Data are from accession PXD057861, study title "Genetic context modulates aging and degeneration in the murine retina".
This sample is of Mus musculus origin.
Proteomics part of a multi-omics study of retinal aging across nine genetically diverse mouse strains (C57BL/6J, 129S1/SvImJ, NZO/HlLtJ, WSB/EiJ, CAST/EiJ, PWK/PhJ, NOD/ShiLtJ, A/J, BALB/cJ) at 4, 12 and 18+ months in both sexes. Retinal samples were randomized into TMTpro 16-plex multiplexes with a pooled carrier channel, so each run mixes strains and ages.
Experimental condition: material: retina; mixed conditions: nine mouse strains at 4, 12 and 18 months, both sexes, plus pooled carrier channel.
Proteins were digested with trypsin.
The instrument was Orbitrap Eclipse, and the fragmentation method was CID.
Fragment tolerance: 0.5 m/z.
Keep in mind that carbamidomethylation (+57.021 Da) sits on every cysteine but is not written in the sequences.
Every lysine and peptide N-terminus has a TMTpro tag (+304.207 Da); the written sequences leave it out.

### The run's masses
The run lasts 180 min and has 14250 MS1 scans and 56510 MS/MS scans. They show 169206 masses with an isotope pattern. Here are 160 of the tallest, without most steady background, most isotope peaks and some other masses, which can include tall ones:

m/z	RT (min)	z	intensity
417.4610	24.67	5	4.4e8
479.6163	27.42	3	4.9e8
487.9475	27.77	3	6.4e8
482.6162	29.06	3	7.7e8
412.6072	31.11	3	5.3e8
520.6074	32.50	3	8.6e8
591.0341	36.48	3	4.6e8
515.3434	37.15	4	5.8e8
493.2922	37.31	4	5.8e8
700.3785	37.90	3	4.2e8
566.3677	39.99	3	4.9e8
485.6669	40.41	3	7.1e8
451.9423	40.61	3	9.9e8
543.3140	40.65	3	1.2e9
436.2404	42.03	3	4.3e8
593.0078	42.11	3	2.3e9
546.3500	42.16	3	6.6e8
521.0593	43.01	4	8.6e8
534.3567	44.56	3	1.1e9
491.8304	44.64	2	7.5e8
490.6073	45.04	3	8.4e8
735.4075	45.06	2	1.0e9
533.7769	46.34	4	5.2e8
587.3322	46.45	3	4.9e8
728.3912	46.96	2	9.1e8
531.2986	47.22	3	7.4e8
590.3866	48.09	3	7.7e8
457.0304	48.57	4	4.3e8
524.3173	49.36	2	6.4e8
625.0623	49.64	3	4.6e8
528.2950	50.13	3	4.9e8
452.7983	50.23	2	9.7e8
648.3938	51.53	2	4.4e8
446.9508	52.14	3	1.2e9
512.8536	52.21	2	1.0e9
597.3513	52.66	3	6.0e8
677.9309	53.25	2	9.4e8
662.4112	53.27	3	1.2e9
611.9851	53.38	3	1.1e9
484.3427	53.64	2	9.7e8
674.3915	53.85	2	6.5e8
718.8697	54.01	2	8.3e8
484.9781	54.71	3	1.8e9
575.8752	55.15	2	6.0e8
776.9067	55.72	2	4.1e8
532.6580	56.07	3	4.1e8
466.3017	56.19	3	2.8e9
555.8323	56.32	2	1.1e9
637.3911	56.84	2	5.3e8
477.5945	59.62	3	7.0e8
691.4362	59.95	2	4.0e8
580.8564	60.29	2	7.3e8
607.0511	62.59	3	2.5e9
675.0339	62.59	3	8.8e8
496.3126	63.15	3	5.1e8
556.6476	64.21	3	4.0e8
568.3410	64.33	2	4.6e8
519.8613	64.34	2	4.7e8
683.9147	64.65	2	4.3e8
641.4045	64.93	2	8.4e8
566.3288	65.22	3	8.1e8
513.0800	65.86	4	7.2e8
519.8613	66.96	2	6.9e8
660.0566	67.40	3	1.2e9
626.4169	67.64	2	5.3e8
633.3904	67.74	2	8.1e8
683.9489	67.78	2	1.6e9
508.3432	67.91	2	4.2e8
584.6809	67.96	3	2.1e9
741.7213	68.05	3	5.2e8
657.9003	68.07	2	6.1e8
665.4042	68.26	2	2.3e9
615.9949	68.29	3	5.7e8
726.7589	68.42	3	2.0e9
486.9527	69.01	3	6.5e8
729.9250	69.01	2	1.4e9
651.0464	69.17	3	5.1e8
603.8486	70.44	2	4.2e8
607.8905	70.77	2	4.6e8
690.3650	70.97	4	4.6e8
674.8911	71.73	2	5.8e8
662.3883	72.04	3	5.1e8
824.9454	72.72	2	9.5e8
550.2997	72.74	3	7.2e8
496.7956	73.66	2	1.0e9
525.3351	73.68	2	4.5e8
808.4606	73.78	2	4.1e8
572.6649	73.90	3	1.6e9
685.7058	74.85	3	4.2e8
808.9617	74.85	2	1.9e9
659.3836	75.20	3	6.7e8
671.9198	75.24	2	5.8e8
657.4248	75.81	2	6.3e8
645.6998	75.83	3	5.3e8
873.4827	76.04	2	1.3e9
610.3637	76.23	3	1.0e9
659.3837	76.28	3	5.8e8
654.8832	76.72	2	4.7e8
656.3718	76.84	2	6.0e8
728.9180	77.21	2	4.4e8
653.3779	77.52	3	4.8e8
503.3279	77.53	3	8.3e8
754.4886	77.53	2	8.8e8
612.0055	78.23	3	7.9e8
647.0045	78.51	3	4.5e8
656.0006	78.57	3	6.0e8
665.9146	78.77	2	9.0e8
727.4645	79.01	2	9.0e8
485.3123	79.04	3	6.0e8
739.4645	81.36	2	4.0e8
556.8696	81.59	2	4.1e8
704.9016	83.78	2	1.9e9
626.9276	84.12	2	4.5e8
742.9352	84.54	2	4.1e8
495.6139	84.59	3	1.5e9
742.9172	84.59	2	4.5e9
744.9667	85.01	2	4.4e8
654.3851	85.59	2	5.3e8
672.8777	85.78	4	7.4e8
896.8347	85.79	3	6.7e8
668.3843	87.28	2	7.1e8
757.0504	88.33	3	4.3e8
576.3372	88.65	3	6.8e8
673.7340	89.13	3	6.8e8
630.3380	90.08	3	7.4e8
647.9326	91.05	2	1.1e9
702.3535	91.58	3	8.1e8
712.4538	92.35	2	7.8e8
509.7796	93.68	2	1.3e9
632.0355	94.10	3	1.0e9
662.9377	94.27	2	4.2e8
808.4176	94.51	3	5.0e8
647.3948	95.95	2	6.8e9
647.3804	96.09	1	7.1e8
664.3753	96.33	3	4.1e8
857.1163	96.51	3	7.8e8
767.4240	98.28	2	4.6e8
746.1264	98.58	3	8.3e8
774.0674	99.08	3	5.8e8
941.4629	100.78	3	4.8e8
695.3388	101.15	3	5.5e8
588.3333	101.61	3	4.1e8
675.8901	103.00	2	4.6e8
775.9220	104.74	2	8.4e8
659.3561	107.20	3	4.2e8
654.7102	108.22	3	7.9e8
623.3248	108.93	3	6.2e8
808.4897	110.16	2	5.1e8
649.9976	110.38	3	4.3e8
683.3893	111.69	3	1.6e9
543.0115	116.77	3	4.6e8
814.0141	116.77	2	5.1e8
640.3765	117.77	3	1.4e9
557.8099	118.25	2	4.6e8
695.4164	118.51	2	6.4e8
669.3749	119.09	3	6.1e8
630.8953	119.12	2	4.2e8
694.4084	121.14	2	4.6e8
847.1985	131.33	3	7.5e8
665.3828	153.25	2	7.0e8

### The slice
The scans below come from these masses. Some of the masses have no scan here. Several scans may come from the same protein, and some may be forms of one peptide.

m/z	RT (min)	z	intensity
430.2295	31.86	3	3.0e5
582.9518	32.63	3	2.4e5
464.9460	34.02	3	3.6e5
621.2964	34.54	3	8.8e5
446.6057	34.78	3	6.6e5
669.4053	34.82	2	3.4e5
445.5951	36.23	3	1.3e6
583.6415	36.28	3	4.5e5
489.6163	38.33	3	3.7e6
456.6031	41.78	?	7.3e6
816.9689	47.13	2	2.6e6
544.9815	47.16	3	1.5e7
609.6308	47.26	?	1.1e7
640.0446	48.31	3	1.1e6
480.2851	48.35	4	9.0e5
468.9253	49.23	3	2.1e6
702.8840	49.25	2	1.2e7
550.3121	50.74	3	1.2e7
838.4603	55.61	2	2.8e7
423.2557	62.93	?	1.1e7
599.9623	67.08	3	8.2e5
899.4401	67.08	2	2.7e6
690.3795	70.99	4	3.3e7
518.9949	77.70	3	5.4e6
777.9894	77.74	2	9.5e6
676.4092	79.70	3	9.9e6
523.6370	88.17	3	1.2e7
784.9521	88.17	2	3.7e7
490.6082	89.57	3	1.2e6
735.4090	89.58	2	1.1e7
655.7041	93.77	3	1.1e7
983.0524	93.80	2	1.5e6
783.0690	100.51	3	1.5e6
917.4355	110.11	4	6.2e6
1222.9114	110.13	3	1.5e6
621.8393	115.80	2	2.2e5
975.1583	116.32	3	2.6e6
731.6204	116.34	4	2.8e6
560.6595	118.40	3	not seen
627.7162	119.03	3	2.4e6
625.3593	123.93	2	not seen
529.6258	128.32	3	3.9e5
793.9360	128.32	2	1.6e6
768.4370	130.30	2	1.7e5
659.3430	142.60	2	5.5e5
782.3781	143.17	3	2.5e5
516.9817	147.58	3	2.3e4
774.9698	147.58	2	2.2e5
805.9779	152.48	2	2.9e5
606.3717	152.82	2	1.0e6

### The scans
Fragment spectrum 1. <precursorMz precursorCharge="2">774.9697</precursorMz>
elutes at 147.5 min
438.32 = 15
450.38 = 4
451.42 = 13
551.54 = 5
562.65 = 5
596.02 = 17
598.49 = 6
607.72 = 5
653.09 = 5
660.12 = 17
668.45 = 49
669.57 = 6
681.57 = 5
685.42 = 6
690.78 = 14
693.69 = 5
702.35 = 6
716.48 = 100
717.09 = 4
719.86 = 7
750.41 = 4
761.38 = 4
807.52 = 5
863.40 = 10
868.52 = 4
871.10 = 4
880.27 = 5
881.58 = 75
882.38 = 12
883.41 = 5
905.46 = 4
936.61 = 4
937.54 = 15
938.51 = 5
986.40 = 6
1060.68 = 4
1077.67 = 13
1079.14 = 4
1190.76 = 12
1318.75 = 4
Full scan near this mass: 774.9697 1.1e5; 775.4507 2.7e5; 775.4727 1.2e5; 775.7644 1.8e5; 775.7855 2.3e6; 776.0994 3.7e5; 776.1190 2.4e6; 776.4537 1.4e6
Peptide call: TGAFSIPVIQIV
Confidence in the match: 90%
Peak labels: 668.45 is y6+, 868.52 is y8+, 681.57 is b4+, 881.58 is b6+, 1077.67 is b8+, 1190.76 is b9+, 1318.75 is b10+, 750.41 is b5-H2O+, 863.40 is b6-H2O+, 1060.68 is b8-NH3+, 669.57 is y6+ 13C

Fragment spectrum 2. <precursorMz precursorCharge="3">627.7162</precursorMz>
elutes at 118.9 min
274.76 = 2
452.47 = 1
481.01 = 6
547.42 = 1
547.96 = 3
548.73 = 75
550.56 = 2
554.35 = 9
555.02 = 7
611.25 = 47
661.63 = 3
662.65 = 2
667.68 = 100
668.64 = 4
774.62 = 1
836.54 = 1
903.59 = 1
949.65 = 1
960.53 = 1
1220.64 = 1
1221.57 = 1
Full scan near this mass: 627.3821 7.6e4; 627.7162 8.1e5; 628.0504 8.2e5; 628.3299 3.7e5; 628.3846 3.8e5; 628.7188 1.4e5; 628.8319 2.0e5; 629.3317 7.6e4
Peptide call: DIELQGFLIPK
Confidence in the match: 99%
Peak labels: 548.73 is y2+, 274.76 is y2++, 661.63 is y3+, 774.62 is y4+, 903.59 is b5+, 960.53 is b6+, 611.25 is b8++, 667.68 is b9++, 662.65 is y3+ 13C

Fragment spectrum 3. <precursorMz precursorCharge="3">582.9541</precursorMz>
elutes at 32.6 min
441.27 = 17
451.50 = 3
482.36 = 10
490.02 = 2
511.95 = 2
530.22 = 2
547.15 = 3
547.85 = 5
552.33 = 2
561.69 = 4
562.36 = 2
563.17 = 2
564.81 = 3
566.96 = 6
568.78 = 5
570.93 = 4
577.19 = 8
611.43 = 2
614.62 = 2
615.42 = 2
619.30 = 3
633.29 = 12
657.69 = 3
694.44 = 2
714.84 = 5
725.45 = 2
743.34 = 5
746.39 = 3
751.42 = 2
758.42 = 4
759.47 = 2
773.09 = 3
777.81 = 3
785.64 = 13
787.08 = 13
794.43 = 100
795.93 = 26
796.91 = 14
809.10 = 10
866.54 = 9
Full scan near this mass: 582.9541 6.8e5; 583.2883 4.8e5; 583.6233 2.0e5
Peptide call: QGGFGDRNEYGSR
Confidence in the match: 99%
Peak labels: 482.36 is y4+, 725.45 is y6+, 441.27 is y7++, 694.44 is b4+, 866.54 is b6+, 633.29 is b9++, 787.08 is b12++, 577.19 is precursor-H2O+++

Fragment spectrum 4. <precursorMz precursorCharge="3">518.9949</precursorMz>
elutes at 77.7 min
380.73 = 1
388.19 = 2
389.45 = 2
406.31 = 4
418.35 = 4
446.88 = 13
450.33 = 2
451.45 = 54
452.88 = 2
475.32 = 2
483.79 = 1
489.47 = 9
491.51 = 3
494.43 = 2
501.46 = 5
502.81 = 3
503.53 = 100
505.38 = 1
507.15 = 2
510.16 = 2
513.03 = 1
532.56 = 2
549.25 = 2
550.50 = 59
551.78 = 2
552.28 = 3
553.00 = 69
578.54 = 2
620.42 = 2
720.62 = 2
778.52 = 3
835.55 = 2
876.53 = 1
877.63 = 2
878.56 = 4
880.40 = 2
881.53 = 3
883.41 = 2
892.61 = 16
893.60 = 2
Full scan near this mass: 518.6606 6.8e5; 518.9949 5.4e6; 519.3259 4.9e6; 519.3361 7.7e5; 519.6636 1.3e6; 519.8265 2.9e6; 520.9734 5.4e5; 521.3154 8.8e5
Peptide call: SSVSLGGIVK
Confidence in the match: 99%
Peak labels: 451.45 is y1+, 550.50 is y2+, 389.45 is y5++, 489.47 is y7++, 578.54 is b3+, 778.52 is b5+, 835.55 is b6+, 418.35 is b6++, 892.61 is b7+, 446.88 is b7++, 503.53 is b8++, 553.00 is b9++, 893.60 is b7+ 13C

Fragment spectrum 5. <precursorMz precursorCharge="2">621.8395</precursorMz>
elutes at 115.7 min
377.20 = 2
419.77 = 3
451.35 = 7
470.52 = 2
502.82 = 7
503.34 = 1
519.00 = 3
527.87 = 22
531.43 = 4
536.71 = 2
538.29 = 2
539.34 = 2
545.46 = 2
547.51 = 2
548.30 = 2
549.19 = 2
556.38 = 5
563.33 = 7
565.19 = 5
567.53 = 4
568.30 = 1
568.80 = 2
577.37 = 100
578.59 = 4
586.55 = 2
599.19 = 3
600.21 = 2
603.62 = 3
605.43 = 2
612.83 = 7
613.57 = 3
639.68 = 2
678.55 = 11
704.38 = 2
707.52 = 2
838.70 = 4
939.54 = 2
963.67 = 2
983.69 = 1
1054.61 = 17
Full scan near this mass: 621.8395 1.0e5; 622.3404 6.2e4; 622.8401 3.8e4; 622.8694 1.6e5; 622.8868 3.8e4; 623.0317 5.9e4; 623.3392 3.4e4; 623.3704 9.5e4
Peptide call: FLICTDVA
Confidence in the match: 75%
Peak labels: 678.55 is b3+, 838.70 is b4+, 1054.61 is b6+, 612.83 is precursor-H2O++

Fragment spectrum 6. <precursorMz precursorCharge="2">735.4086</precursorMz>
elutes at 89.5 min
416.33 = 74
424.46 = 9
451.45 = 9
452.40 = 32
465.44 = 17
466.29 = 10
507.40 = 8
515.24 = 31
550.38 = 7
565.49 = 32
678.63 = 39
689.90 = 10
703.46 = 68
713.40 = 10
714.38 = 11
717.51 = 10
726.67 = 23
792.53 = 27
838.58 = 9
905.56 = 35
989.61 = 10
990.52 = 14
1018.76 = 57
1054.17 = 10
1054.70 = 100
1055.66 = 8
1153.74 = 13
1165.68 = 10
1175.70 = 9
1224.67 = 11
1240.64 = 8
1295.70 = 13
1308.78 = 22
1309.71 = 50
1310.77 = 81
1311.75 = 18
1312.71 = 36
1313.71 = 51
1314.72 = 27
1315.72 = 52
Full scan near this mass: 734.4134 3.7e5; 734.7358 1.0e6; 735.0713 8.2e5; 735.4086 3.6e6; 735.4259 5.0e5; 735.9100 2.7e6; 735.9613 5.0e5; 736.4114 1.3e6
Peptide call: FLICTDVAAR
Confidence in the match: 99%
Peak labels: 416.33 is y4+, 792.53 is y7+, 905.56 is y8+, 1018.76 is y9+, 452.40 is b1+, 565.49 is b2+, 678.63 is b3+, 838.58 is b4+, 1054.70 is b6+, 1153.74 is b7+, 1224.67 is b8+, 1295.70 is b9+, 424.46 is a1+, 726.67 is precursor-H2O++, 1055.66 is b6+ 13C

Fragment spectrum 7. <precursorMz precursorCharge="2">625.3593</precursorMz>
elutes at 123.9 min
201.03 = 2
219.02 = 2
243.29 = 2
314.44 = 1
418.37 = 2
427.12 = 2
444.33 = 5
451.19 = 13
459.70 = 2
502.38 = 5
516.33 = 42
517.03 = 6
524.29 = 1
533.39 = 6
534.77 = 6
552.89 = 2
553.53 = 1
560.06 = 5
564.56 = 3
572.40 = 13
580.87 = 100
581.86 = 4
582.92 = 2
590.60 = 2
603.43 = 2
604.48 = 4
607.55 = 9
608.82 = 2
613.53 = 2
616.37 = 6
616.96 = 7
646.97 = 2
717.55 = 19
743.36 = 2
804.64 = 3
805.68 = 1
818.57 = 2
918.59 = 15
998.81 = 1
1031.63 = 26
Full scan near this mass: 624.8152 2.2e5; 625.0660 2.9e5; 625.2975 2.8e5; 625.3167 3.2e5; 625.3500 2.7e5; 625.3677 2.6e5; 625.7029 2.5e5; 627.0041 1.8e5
Peptide call: LWISNLEA
Confidence in the match: 99%
Peak labels: 219.02 is y2+, 533.39 is y5+, 418.37 is b1+, 604.48 is b2+, 717.55 is b3+, 804.64 is b4+, 918.59 is b5+, 1031.63 is b6+, 516.33 is y5-NH3+, 616.37 is precursor-H2O++, 805.68 is b4+ 13C

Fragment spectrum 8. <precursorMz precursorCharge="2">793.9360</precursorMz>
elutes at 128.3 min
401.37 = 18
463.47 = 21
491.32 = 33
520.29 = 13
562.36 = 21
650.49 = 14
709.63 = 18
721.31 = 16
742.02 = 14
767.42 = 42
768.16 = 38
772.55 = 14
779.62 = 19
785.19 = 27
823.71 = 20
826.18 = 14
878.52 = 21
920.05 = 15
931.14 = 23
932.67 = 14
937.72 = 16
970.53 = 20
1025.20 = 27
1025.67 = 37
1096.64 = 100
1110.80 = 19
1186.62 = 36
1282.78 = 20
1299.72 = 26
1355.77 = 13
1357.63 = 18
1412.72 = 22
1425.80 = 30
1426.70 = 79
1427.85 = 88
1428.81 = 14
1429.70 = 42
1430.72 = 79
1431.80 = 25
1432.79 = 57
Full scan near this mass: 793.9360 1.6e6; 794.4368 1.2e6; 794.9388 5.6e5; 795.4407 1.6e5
Peptide call: WAFNFSELIR
Confidence in the match: 99%
Peak labels: 401.37 is y3+, 878.52 is y7+, 1025.67 is y8+, 1096.64 is y9+, 491.32 is b1+, 562.36 is b2+, 709.63 is b3+, 970.53 is b5+, 1186.62 is b7+, 1299.72 is b8+, 1412.72 is b9+, 463.47 is a1+, 785.19 is precursor-H2O++

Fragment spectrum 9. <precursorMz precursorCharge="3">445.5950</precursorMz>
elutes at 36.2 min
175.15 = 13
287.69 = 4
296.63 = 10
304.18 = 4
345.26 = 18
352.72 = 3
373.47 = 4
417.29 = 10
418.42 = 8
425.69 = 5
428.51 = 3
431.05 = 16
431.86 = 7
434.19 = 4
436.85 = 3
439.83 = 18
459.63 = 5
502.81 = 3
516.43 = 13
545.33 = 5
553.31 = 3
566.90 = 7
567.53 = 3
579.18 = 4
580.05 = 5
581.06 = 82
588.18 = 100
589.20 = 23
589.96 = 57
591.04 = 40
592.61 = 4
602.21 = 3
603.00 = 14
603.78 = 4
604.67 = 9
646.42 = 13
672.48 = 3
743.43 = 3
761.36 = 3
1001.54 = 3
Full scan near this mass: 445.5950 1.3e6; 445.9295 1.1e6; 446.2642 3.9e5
Peptide call: IRDTQLER
Confidence in the match: 99%
Peak labels: 175.15 is y1+, 304.18 is y2+, 417.29 is y3+, 545.33 is y4+, 646.42 is y5+, 761.36 is y6+, 287.69 is b2++, 345.26 is b3++, 516.43 is b6++, 581.06 is b7++, 743.43 is y6-H2O+, 672.48 is b3-NH3+, 439.83 is precursor-H2O+++

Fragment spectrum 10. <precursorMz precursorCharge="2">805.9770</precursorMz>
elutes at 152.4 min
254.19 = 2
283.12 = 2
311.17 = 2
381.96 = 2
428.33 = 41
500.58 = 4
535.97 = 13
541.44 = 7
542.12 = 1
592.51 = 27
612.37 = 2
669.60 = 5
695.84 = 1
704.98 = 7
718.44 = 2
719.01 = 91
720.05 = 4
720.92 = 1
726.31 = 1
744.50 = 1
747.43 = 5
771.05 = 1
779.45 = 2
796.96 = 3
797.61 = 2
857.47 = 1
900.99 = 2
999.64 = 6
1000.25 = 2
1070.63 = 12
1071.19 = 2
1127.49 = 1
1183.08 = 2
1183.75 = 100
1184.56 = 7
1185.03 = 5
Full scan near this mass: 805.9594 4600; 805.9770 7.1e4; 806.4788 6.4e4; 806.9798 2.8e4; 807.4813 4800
Peptide call: ALTYFVALPGVGV
Confidence in the match: 90%
Peak labels: 428.33 is y5+, 541.44 is y6+, 999.64 is b6+, 1070.63 is b7+, 1183.75 is b8+, 796.96 is precursor-H2O++, 1184.56 is b8+ 13C

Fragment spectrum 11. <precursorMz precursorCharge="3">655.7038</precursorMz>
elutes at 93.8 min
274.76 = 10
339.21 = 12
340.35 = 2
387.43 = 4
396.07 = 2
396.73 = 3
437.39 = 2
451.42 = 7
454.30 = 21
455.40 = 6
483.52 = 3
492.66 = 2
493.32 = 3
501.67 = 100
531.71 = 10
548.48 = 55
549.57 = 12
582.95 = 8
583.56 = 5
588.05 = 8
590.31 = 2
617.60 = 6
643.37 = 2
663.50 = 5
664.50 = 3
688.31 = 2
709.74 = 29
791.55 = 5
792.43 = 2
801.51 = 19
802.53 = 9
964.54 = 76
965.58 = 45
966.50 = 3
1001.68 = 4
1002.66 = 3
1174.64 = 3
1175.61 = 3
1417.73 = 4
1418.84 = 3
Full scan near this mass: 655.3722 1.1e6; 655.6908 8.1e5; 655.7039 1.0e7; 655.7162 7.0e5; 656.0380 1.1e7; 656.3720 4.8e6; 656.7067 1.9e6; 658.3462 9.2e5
Peptide call: YGYIYPLQDPK
Confidence in the match: 99%
Peak labels: 451.42 is y1+, 548.48 is y2+, 274.76 is y2++, 663.50 is y3+, 791.55 is y4+, 1001.68 is y6+, 501.67 is y6++, 582.95 is y7++, 688.31 is b3+, 801.51 is b4+, 964.54 is b5+, 531.71 is b6++, 1174.64 is b7+, 588.05 is b7++, 1417.73 is b9+, 709.74 is b9++, 549.57 is y2+ 13C, 664.50 is y3+ 13C, 792.43 is y4+ 13C, 802.53 is b4+ 13C, 965.58 is b5+ 13C, 1002.66 is y6+ 13C, 1418.84 is b9+ 13C

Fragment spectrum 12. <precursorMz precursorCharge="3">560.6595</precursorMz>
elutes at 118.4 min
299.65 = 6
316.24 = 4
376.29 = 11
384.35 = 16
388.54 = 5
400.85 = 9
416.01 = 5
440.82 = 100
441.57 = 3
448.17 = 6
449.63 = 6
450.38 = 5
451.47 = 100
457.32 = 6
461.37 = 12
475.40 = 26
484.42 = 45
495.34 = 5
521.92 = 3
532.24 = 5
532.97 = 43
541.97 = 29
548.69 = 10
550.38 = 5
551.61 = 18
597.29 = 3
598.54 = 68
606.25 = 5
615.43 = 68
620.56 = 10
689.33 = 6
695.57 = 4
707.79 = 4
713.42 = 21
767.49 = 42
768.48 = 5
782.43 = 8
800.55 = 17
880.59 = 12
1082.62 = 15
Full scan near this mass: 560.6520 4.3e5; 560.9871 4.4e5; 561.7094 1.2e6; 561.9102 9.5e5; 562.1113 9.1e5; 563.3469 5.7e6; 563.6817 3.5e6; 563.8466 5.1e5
Peptide call: APFFLSDFK
Confidence in the match: 99%
Peak labels: 451.47 is y1+, 598.54 is y2+, 713.42 is y3+, 800.55 is y4+, 400.85 is y4++, 457.32 is y5++, 376.29 is b1+, 620.56 is b3+, 767.49 is b4+, 384.35 is b4++, 880.59 is b5+, 440.82 is b5++, 484.42 is b6++, 1082.62 is b7+, 541.97 is b7++, 615.43 is b8++, 521.92 is y6-H2O++, 475.40 is b6-H2O++, 532.97 is b7-H2O++, 768.48 is b4+ 13C

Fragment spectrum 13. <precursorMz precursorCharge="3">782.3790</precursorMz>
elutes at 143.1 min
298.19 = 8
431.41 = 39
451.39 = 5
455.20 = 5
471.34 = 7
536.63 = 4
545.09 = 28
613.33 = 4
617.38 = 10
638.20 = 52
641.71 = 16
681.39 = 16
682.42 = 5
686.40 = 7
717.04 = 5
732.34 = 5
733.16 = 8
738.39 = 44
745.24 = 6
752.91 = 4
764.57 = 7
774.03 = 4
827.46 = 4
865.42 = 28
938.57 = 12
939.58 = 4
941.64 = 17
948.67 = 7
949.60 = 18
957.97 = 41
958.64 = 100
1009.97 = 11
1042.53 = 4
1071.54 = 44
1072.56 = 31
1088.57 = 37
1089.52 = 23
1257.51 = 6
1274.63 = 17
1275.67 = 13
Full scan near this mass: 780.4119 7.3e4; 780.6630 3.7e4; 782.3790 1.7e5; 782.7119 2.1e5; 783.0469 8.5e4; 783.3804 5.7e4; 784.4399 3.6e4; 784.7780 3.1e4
Peptide call: FQTPYFWPTQQWPAED
Confidence in the match: 90%
Peak labels: 431.41 is y4+, 617.38 is y5+, 745.24 is y6+, 1071.54 is y9+, 1257.51 is y10+, 681.39 is b3+, 941.64 is b5+, 471.34 is b5++, 1088.57 is b6+, 545.09 is b6++, 1274.63 is b7+, 638.20 is b7++, 686.40 is b8++, 865.42 is b11++, 957.97 is b12++, 938.57 is y15-H2O++, 682.42 is b3+ 13C, 1072.56 is y9+ 13C, 1089.52 is b6+ 13C, 1275.67 is b7+ 13C

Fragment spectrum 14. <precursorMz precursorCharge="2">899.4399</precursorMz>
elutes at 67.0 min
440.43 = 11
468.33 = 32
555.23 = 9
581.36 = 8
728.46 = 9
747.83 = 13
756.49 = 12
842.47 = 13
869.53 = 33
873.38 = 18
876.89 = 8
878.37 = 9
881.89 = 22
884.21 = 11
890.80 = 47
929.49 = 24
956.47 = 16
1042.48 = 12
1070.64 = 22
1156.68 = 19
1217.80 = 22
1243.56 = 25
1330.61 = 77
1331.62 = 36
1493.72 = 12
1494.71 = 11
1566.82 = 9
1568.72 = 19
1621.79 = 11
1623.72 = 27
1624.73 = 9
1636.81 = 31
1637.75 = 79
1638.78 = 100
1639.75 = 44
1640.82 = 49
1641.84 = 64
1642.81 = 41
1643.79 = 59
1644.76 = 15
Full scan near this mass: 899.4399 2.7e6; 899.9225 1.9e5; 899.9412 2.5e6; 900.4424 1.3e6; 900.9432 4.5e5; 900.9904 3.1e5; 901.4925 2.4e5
Peptide call: YSSNLSNFNYER
Confidence in the match: 99%
Peak labels: 581.36 is y4+, 842.47 is y6+, 929.49 is y7+, 1042.48 is y8+, 1156.68 is y9+, 1243.56 is y10+, 1330.61 is y11+, 468.33 is b1+, 555.23 is b2+, 756.49 is b4+, 869.53 is b5+, 956.47 is b6+, 1070.64 is b7+, 1217.80 is b8+, 1623.72 is b11+, 440.43 is a1+, 728.46 is y5+ or a4+, 890.80 is precursor-H2O++, 1624.73 is b11+ 13C

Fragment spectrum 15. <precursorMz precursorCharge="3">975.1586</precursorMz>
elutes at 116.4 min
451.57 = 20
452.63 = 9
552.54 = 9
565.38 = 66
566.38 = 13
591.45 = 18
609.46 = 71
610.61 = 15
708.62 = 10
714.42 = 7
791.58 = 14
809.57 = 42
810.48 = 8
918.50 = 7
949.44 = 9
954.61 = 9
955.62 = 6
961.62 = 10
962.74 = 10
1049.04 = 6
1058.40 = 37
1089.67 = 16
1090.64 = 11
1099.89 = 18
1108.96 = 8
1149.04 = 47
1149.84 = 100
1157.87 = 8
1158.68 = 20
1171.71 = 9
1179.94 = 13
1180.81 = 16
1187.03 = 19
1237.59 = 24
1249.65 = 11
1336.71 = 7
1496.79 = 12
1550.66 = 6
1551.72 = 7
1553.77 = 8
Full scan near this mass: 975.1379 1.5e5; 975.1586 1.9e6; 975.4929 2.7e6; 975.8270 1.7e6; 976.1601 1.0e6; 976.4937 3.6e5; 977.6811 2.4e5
Peptide call: FIPEGLQCSCGPDWYTVGTK
Confidence in the match: 99%
Peak labels: 451.57 is y1+, 552.54 is y2+, 609.46 is y3+, 708.62 is y4+, 809.57 is y5+, 1158.68 is y7+, 714.42 is y10++, 1179.94 is y18++, 565.38 is b2+, 961.62 is b6+, 1089.67 is b7+, 1249.65 is b8+, 1336.71 is b9+, 1496.79 is b10+, 1553.77 is b11+, 1058.40 is b15++, 1108.96 is b16++, 1187.03 is b18++, 591.45 is y3-H2O+, 954.61 is y6-H2O+, 1049.04 is b15-H2O++, 1149.04 is b17-H2O++, 791.58 is b4+ or y5-H2O+, 452.63 is y1+ 13C, 566.38 is b2+ 13C, 610.61 is y3+ 13C, 810.48 is y5+ 13C, 1090.64 is b7+ 13C

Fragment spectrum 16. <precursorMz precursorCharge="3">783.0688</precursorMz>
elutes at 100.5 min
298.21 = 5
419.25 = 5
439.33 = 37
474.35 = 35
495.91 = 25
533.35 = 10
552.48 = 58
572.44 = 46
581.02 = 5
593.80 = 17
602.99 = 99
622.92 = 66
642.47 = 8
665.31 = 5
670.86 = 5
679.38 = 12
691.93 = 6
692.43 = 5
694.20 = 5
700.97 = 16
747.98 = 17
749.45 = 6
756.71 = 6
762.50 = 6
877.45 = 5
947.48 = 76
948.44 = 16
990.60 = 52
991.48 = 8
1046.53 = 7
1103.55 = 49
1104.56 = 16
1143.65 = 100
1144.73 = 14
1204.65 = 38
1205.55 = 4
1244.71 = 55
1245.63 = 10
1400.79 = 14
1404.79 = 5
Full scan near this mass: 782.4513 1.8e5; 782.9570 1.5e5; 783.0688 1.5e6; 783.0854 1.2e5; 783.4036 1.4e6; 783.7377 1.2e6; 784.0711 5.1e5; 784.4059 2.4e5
Peptide call: ACEDPLITPVPTSENPFR
Confidence in the match: 99%
Peak labels: 419.25 is y3+, 533.35 is y4+, 749.45 is y6+, 947.48 is y8+, 474.35 is y8++, 1046.53 is y9+, 1143.65 is y10+, 572.44 is y10++, 1244.71 is y11+, 622.92 is y11++, 679.38 is y12++, 665.31 is b3+, 877.45 is b5+, 439.33 is b5++, 990.60 is b6+, 495.91 is b6++, 1103.55 is b7+, 552.48 is b7++, 1204.65 is b8+, 602.99 is b8++, 1400.79 is b10+, 700.97 is b10++, 762.50 is b4-H2O+, 642.47 is b9-H2O++, 691.93 is b10-H2O++, 948.44 is y8+ 13C, 991.48 is b6+ 13C, 1104.56 is b7+ 13C, 1144.73 is y10+ 13C, 1205.55 is b8+ 13C, 1245.63 is y11+ 13C

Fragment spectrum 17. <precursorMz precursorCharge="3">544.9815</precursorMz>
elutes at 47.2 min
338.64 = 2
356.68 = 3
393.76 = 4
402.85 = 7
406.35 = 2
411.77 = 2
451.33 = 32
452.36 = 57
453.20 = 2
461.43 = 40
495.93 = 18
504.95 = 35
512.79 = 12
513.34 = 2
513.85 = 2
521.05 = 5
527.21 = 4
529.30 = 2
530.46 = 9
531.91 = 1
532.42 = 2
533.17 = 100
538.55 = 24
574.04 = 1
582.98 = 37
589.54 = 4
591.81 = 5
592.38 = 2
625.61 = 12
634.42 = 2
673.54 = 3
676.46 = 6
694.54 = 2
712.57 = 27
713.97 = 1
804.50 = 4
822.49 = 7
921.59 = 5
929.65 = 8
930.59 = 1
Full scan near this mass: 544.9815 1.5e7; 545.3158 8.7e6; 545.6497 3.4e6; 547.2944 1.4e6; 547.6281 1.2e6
Peptide call: TEVSTVSSSK
Confidence in the match: 99%
Peak labels: 451.33 is y1+, 538.55 is y2+, 625.61 is y3+, 712.57 is y4+, 634.42 is b3+, 822.49 is b5+, 921.59 is b6+, 461.43 is b6++, 504.95 is b7++, 694.54 is y4-H2O+, 804.50 is b5-H2O+, 402.85 is b5-H2O++, 452.36 is b6-H2O++, 495.93 is b7-H2O++, 582.98 is b9-H2O++

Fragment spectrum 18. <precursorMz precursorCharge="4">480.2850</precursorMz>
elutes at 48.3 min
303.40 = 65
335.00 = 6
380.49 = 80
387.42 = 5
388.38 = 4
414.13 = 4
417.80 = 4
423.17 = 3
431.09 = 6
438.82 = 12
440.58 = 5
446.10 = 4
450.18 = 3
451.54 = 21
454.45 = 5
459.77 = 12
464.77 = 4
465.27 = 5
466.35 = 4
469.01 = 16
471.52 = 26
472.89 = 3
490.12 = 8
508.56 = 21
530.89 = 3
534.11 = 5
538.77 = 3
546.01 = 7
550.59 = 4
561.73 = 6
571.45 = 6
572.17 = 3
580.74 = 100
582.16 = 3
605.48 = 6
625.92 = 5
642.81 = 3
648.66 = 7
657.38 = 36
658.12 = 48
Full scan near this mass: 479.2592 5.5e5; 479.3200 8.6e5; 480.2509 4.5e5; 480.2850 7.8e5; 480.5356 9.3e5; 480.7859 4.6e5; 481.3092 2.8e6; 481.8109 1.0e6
Peptide call: RQVCPLTPGPGK
Confidence in the match: 90%
Peak labels: 451.54 is y1+, 508.56 is y2+, 605.48 is y3+, 303.40 is y3++, 380.49 is y5++, 580.74 is b7++, 657.38 is b9++

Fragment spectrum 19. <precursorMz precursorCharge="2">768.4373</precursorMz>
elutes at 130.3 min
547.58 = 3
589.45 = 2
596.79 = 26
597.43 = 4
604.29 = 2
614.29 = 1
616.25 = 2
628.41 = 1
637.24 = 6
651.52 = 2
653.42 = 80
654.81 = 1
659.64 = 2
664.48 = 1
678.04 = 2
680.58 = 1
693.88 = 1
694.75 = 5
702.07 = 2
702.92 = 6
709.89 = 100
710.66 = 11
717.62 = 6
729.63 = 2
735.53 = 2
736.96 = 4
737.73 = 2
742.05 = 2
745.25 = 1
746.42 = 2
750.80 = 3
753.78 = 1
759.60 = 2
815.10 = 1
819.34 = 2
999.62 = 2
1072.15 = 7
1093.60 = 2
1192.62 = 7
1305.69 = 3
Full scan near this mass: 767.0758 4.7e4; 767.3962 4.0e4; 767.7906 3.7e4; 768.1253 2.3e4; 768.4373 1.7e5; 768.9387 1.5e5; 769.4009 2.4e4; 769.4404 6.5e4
Peptide call: AEVITCDVLLV
Confidence in the match: 90%
Peak labels: 717.62 is b4+, 1093.60 is b7+, 1192.62 is b8+, 1305.69 is b9+

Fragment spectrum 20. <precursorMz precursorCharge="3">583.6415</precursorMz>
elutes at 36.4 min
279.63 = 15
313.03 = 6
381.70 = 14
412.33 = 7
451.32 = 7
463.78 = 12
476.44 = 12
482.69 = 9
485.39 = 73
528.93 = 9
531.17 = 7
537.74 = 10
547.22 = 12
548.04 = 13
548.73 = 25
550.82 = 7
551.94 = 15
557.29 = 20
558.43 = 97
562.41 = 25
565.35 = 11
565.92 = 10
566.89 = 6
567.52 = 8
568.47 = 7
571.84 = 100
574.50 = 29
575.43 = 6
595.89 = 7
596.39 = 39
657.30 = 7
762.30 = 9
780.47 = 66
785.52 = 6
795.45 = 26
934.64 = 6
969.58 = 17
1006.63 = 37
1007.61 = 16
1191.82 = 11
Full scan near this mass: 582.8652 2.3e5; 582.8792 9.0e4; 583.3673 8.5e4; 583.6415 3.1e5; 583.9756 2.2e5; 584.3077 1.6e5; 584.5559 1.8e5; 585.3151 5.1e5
Peptide call: EGTSTPSQVPAGGTR
Confidence in the match: 90%
Peak labels: 558.43 is y6+, 279.63 is y6++, 657.30 is y7+, 785.52 is y8+, 969.58 is y10+, 485.39 is y10++, 780.47 is b5+, 482.69 is b7++, 547.22 is b8++, 1191.82 is b9+, 596.39 is b9++, 476.44 is y10-H2O++, 574.50 is b3-H2O+, 575.43 is b3-H2O+ 13C

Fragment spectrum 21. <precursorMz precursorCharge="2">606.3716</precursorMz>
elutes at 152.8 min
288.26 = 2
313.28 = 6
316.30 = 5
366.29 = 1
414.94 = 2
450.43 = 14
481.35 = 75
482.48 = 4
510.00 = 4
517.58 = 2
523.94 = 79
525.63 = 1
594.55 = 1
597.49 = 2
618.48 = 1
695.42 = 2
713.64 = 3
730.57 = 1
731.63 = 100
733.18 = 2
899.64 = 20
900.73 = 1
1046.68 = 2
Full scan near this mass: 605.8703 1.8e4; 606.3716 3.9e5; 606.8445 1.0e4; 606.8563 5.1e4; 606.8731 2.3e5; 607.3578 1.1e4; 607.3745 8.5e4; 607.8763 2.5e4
Peptide call: LVTIPAFF
Confidence in the match: 99%
Peak labels: 313.28 is y2+, 481.35 is y4+, 517.58 is b2+, 618.48 is b3+, 731.63 is b4+, 899.64 is b6+, 366.29 is y3-H2O+, 713.64 is b4-H2O+, 482.48 is y4+ 13C, 900.73 is b6+ 13C

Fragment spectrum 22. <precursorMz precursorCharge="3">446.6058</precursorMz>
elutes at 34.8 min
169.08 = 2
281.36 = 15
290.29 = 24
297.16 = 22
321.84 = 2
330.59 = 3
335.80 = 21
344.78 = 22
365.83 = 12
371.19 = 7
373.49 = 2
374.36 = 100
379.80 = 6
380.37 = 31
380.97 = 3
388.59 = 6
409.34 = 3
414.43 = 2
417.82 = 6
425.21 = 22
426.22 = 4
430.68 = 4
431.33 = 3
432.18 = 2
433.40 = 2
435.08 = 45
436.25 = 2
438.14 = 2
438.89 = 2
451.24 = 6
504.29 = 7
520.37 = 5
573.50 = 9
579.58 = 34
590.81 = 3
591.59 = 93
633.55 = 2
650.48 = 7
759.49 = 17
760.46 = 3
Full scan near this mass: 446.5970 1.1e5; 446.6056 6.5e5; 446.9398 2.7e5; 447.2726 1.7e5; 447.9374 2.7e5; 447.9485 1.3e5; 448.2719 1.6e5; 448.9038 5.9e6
Peptide call: GAASPAQK
Confidence in the match: 99%
Peak labels: 451.24 is y1+, 579.58 is y2+, 290.29 is y2++, 650.48 is y3+, 374.36 is y4++, 417.82 is y5++, 504.29 is b3+, 591.59 is b4+, 344.78 is b5++, 759.49 is b6+, 380.37 is b6++, 573.50 is b4-H2O+, 335.80 is b5-H2O++, 760.46 is b6+ 13C

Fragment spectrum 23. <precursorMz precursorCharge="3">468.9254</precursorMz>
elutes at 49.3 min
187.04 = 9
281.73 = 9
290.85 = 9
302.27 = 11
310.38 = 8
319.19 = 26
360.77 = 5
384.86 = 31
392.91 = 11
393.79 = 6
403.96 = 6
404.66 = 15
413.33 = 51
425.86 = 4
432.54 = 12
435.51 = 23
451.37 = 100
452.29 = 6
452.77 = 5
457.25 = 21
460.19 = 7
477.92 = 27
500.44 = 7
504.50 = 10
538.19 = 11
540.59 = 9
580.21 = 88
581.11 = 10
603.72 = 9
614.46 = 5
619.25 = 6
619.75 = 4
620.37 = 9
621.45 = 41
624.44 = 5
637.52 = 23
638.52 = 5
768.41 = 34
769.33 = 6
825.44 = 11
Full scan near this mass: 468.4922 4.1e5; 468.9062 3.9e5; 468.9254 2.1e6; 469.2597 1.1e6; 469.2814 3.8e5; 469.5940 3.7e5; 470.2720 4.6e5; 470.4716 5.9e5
Peptide call: SDNFGEK
Confidence in the match: 95%
Peak labels: 451.37 is y1+, 580.21 is y2+, 290.85 is y2++, 637.52 is y3+, 319.19 is y3++, 392.91 is y4++, 621.45 is b3+, 768.41 is b4+, 384.86 is b4++, 825.44 is b5+, 413.33 is b5++, 477.92 is b6++, 620.37 is y3-NH3+, 452.29 is y1+ 13C, 581.11 is y2+ 13C, 638.52 is y3+ 13C, 769.33 is b4+ 13C

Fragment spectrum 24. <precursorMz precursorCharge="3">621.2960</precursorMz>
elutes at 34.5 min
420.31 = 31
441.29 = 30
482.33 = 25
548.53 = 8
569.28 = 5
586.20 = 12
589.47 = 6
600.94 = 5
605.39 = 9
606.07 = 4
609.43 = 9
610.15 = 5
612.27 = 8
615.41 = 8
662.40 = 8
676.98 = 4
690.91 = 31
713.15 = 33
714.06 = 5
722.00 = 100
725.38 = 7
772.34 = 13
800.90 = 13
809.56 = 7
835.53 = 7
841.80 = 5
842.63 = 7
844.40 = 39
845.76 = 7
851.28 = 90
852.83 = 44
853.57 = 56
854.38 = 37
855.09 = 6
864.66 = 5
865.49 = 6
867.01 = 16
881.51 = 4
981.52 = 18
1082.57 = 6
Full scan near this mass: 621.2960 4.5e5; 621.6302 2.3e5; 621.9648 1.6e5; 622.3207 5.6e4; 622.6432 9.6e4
Compared with scan 3, the neutral mass is about 115.03 Da heavier. Shared peaks include that scan's y4+, y6+ and y7++. Moved by the same mass, divided by the ion's charge: scan 3's b4+ to 809.56 (b5+ here), b6+ to 981.52 (b7+ here), b9++ to 690.91 (b10++ here), b12++ to 844.40 (b13++ here).
Peptide call: DQGGFGDRNEYGSR
Confidence in the match: 99%
Peak labels: 482.33 is y4+, 725.38 is y6+, 881.51 is y7+, 441.29 is y7++, 600.94 is y10++, 722.00 is y13++, 420.31 is b1+, 605.39 is b3+, 662.40 is b4+, 809.56 is b5+, 981.52 is b7+, 569.28 is b8++, 690.91 is b10++, 772.34 is b11++, 800.90 is b12++, 844.40 is b13++, 835.53 is b13-H2O++, 615.41 is precursor-H2O+++

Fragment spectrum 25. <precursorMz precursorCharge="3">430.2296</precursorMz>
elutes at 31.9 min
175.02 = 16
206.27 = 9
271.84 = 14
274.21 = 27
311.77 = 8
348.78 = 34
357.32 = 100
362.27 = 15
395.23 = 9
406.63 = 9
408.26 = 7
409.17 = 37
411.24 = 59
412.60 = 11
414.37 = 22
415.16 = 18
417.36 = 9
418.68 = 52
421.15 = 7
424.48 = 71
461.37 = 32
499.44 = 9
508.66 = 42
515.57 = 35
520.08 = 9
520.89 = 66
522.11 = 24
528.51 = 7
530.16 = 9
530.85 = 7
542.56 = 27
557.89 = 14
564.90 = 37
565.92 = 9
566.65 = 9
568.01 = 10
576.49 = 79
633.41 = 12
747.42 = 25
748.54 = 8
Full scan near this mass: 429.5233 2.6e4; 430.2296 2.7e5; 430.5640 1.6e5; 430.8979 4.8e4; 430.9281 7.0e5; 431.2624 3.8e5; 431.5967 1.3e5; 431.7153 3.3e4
Peptide call: GVDGNMHVR
Confidence in the match: 99%
Peak labels: 175.02 is y1+, 274.21 is y2+, 411.24 is y3+, 206.27 is y3++, 271.84 is y4++, 357.32 is y6++, 362.27 is b1+, 461.37 is b2+, 576.49 is b3+, 633.41 is b4+, 747.42 is b5+, 508.66 is b7++, 557.89 is b8++, 499.44 is b7-H2O++, 424.48 is precursor-H2O+++, 748.54 is b5+ 13C

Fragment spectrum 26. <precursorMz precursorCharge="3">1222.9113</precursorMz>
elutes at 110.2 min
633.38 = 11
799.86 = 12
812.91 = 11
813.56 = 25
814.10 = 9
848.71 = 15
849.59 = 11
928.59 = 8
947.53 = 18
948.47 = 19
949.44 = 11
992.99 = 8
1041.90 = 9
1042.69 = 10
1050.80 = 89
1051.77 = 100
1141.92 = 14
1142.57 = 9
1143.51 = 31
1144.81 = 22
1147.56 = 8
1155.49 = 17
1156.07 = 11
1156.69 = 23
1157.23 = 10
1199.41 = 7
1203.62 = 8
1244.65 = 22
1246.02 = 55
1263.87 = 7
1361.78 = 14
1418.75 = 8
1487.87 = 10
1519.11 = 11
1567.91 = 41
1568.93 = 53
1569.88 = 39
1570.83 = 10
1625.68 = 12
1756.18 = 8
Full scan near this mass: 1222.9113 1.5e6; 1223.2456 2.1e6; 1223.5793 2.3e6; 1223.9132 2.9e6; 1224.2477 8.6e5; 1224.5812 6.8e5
Relative to scan 16, this peptide measures about 1319.53 Da heavier. The peaks in common include that scan's y8+, y10+ and y11+. Shifted by that mass, divided by the ion's charge: that scan's b6++ to 1155.49 (b18++ here).
Peptide call: AAADLMTYCDAHACEDPLITPVPTSENPFR
Confidence in the match: 90%
Peak labels: 947.53 is y8+, 1143.51 is y10+, 1244.65 is y11+, 1567.91 is y14+, 1263.87 is y22++, 633.38 is b4+, 1487.87 is b11+, 812.91 is b12++, 848.71 is b13++, 928.59 is b14++, 992.99 is b15++, 1155.49 is b18++, 1050.80 is b16++ or y27+++

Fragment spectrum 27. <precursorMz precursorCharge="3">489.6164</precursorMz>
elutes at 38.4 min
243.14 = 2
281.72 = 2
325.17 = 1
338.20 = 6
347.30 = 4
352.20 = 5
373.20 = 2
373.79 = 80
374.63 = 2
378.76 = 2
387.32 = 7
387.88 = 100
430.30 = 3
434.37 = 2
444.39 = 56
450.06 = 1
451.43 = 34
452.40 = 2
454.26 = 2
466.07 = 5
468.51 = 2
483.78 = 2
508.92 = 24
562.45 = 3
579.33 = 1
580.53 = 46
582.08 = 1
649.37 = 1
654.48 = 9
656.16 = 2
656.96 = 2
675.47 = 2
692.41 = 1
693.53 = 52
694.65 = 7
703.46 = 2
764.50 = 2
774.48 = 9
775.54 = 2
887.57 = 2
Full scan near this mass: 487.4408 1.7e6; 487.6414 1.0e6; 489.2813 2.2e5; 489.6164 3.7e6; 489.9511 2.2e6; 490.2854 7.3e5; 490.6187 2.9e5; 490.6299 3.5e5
Peptide call: EEPLNEK
Confidence in the match: 95%
Peak labels: 451.43 is y1+, 580.53 is y2+, 387.32 is b4++, 444.39 is b5++, 562.45 is y2-H2O+, 483.78 is precursor-H2O+++, 452.40 is y1+ 13C

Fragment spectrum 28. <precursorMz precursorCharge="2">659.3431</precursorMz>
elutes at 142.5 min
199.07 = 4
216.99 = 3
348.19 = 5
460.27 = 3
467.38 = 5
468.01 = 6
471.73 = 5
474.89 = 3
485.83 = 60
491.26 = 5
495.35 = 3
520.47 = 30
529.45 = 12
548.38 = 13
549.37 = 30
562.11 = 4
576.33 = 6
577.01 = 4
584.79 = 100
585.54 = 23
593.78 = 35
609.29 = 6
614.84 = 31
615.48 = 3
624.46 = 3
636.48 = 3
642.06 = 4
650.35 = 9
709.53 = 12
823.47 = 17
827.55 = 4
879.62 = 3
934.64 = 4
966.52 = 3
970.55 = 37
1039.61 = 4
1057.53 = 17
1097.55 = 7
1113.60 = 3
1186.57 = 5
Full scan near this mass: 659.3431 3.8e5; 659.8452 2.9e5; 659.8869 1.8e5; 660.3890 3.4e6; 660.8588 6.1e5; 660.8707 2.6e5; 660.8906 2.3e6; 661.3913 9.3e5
Relative to scan 8, this peptide measures about 269.19 Da lighter. Recurring here: that scan's b1+, b3+, b5+ and b7+. Shifted by that mass: that scan's y7+ to 609.29 (y5+ here).
Peptide call: WAFNFSEL
Confidence in the match: 99%
Peak labels: 348.19 is y3+, 495.35 is y4+, 609.29 is y5+, 491.26 is b1+, 709.53 is b3+, 823.47 is b4+, 970.55 is b5+, 1057.53 is b6+, 1186.57 is b7+, 1039.61 is b6-H2O+, 650.35 is precursor-H2O++

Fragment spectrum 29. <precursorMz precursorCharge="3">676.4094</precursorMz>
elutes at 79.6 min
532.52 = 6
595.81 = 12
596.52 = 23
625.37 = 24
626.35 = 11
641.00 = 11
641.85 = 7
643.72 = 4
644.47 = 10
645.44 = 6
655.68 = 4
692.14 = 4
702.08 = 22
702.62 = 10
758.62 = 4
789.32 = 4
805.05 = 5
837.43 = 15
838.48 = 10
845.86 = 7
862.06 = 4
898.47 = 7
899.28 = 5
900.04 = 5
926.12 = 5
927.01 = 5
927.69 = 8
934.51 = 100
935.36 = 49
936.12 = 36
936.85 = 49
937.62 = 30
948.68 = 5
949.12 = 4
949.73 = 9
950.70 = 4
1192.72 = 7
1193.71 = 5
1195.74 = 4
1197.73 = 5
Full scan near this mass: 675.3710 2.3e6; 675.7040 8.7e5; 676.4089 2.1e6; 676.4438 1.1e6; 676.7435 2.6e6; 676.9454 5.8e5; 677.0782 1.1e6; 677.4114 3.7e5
Peptide call: NLILKPDSSLYR
Confidence in the match: 99%
Peak labels: 625.37 is y5+, 837.43 is y7+, 692.14 is y9++, 805.05 is y11++, 532.52 is b2+, 758.62 is b4+, 595.81 is b5++, 644.47 is b6++, 702.08 is b7++, 927.01 is b11++, 626.35 is y5+ 13C, 838.48 is y7+ 13C

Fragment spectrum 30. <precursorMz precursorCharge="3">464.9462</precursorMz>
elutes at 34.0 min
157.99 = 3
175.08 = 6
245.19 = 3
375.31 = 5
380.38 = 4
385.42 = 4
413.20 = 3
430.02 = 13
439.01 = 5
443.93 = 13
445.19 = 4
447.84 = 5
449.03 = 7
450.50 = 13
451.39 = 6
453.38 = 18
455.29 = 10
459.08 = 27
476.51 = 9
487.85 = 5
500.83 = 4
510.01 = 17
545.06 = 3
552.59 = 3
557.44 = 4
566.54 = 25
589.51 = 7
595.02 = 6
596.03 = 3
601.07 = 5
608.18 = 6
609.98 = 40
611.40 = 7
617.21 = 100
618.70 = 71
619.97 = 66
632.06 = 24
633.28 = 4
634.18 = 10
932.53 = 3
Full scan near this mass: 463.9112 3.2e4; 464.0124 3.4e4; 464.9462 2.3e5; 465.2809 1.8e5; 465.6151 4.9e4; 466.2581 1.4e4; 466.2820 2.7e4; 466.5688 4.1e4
Peptide call: RGQGTLTLSR
Confidence in the match: 99%
Peak labels: 175.08 is y1+, 375.31 is y3+, 476.51 is y4+, 589.51 is y5+, 932.53 is y9+, 510.01 is b7++, 566.54 is b8++, 609.98 is b9++, 245.19 is y2-NH3+, 450.50 is b6-H2O++, 601.07 is b9-H2O++, 618.70 is a3+

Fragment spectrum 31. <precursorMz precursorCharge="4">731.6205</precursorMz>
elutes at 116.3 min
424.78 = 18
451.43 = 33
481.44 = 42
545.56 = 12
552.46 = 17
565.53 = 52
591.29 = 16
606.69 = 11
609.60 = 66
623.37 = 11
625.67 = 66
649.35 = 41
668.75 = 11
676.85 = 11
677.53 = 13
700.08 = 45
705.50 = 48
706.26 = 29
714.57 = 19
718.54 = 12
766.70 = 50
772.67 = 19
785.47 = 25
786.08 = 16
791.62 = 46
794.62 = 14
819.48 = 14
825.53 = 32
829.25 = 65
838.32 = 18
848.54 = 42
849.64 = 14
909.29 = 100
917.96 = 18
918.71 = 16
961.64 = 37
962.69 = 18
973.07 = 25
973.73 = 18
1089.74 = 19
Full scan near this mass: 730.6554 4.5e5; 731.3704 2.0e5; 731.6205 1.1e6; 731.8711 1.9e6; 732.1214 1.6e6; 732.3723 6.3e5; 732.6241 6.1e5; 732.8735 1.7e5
The same neutral mass as scan 15, in a different charge state and at about the same time. Shared peaks include that scan's b2+, b6+, b7+, y1+, y2+, y3+ and y10++.
Peptide call: FIPEGLQCSCGPDWYTVGTK
Confidence in the match: 99%
Peak labels: 451.43 is y1+, 552.46 is y2+, 609.60 is y3+, 714.57 is y10++, 794.62 is y11++, 838.32 is y12++, 917.96 is y13++, 565.53 is b2+, 791.62 is b4+, 848.54 is b5+, 961.64 is b6+, 1089.74 is b7+, 545.56 is b7++, 785.47 is y11-H2O++, 973.07 is y14-H2O++, 849.64 is b5+ 13C, 962.69 is b6+ 13C

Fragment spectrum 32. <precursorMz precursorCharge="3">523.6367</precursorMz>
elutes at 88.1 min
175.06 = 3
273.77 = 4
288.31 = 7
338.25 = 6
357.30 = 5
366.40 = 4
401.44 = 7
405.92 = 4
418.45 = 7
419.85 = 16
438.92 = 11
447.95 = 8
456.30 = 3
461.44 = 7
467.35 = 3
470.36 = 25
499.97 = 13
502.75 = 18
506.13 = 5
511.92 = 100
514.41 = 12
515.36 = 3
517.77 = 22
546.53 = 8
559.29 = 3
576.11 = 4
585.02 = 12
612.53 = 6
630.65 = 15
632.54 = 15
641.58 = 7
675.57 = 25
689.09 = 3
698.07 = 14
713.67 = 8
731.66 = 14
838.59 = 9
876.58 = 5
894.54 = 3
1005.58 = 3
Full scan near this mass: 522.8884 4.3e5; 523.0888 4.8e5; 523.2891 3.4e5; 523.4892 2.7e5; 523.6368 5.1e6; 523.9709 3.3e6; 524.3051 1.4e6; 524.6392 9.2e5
Peptide call: LQEYTQTILR
Confidence in the match: 99%
Peak labels: 288.31 is y2+, 401.44 is y3+, 630.65 is y5+, 731.66 is y6+, 366.40 is y6++, 894.54 is y7+, 447.95 is y7++, 511.92 is y8++, 418.45 is b1+, 546.53 is b2+, 675.57 is b3+, 838.59 is b4+, 419.85 is b4++, 470.36 is b5++, 585.02 is b7++, 641.58 is b8++, 698.07 is b9++, 612.53 is y5-H2O+, 713.67 is y6-H2O+, 438.92 is y7-H2O++, 461.44 is b5-H2O++, 576.11 is b7-H2O++, 632.54 is b8-H2O++, 689.09 is b9-H2O++, 517.77 is precursor-H2O+++

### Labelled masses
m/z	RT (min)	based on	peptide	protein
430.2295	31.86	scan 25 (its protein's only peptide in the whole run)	GVDGNMHVR	Kif3a (rests on one peptide)
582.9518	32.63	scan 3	QGGFGDRNEYGSR	Khsrp
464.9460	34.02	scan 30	RGQGTLTLSR	Flywch1
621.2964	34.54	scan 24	DQGGFGDRNEYGSR	Khsrp
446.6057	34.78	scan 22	GAASPAQK	Mapt
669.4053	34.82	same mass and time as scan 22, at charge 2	GAASPAQK	Mapt
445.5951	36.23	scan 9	IRDTQLER	Kif21a (or a close relative)
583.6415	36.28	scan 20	EGTSTPSQVPAGGTR	Samd11
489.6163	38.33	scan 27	EEPLNEK	Afg3l2
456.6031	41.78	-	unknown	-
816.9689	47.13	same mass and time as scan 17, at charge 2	TEVSTVSSSK	Opn1sw
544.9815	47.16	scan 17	TEVSTVSSSK	Opn1sw
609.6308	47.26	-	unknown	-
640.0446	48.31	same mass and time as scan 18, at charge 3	RQVCPLTPGPGK	C2cd2l
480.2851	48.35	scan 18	RQVCPLTPGPGK	C2cd2l
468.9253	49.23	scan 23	SDNFGEK	Calb2
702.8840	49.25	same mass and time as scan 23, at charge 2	SDNFGEK	Calb2
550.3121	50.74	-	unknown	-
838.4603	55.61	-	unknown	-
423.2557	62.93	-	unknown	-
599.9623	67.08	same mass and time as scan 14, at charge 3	YSSNLSNFNYER	Api5
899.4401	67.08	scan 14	YSSNLSNFNYER	Api5
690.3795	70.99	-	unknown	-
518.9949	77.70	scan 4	SSVSLGGIVK	Rgs9
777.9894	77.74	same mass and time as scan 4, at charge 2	SSVSLGGIVK	Rgs9
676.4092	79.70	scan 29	NLILKPDSSLYR	Rgs9
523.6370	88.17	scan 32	LQEYTQTILR	Calb2
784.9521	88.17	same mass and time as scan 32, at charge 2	LQEYTQTILR	Calb2
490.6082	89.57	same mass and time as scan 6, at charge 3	FLICTDVAAR	Ddx1
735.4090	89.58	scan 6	FLICTDVAAR	Ddx1
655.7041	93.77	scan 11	YGYIYPLQDPK	Rgs9
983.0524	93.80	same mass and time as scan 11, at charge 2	YGYIYPLQDPK	Rgs9
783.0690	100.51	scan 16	ACEDPLITPVPTSENPFR	Gng3
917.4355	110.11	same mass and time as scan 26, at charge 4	AAADLMTYCDAHACEDPLITPVPTSENPFR	Gng3
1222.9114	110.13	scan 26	AAADLMTYCDAHACEDPLITPVPTSENPFR	Gng3
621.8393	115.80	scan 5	FLICTDVA (uncertain)	Ddx1, if the peptide is right
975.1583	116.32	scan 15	FIPEGLQCSCGPDWYTVGTK	Opn1sw
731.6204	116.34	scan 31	FIPEGLQCSCGPDWYTVGTK	Opn1sw
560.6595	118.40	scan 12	APFFLSDFK	Slc4a7
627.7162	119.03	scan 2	DIELQGFLIPK	Cyp2d22
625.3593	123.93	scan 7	LWISNLEA	Rgs9
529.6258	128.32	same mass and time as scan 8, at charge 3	WAFNFSELIR	Rgs9
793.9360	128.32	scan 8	WAFNFSELIR	Rgs9
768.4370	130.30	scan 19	AEVITCDVLLV	Dld
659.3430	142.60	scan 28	WAFNFSEL	Rgs9
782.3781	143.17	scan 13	FQTPYFWPTQQWPAED	Rgs9
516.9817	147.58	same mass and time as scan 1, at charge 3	TGAFSIPVIQIV	Ddx1
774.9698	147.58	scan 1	TGAFSIPVIQIV	Ddx1
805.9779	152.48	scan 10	ALTYFVALPGVGV	Cox6a1
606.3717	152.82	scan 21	LVTIPAFF	Opn1sw

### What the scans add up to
- Scans 1 and 6: 2 peptides of ATP-dependent RNA helicase DDX1 (Ddx1, Q91VR5). These scans cover residues 53-64 and 568-577 of its 740 residues. Scan 5 may belong here too.
- Scans 3 and 24: 2 peptides of Far upstream element-binding protein 2 (Khsrp, Q3U0V1). These scans cover residues 308-321 of its 748 residues.
- Scans 4, 7, 8, 11, 13, 28 and 29: 7 peptides of Regulator of G-protein signaling 9 (Rgs9, O54828). These scans cover residues 63-70, 80-118, 240-249 and 296-305 of its 675 residues.
- Scans 15, 17, 21 and 31: 3 peptides of Short-wave-sensitive opsin 1 (Opn1sw, P51491). These scans cover residues 173-192, 282-289 and 333-342 of its 346 residues.
- Scans 16 and 26: 2 peptides of Guanine nucleotide-binding protein G(I)/G(S)/G(O) subunit gamma-3 (Gng3, P63216). These scans cover residues 37-66 of its 75 residues.
- Scans 23 and 32: 2 peptides of Calretinin (Calb2, Q08331). These scans cover residues 61-67 and 152-161 of its 271 residues.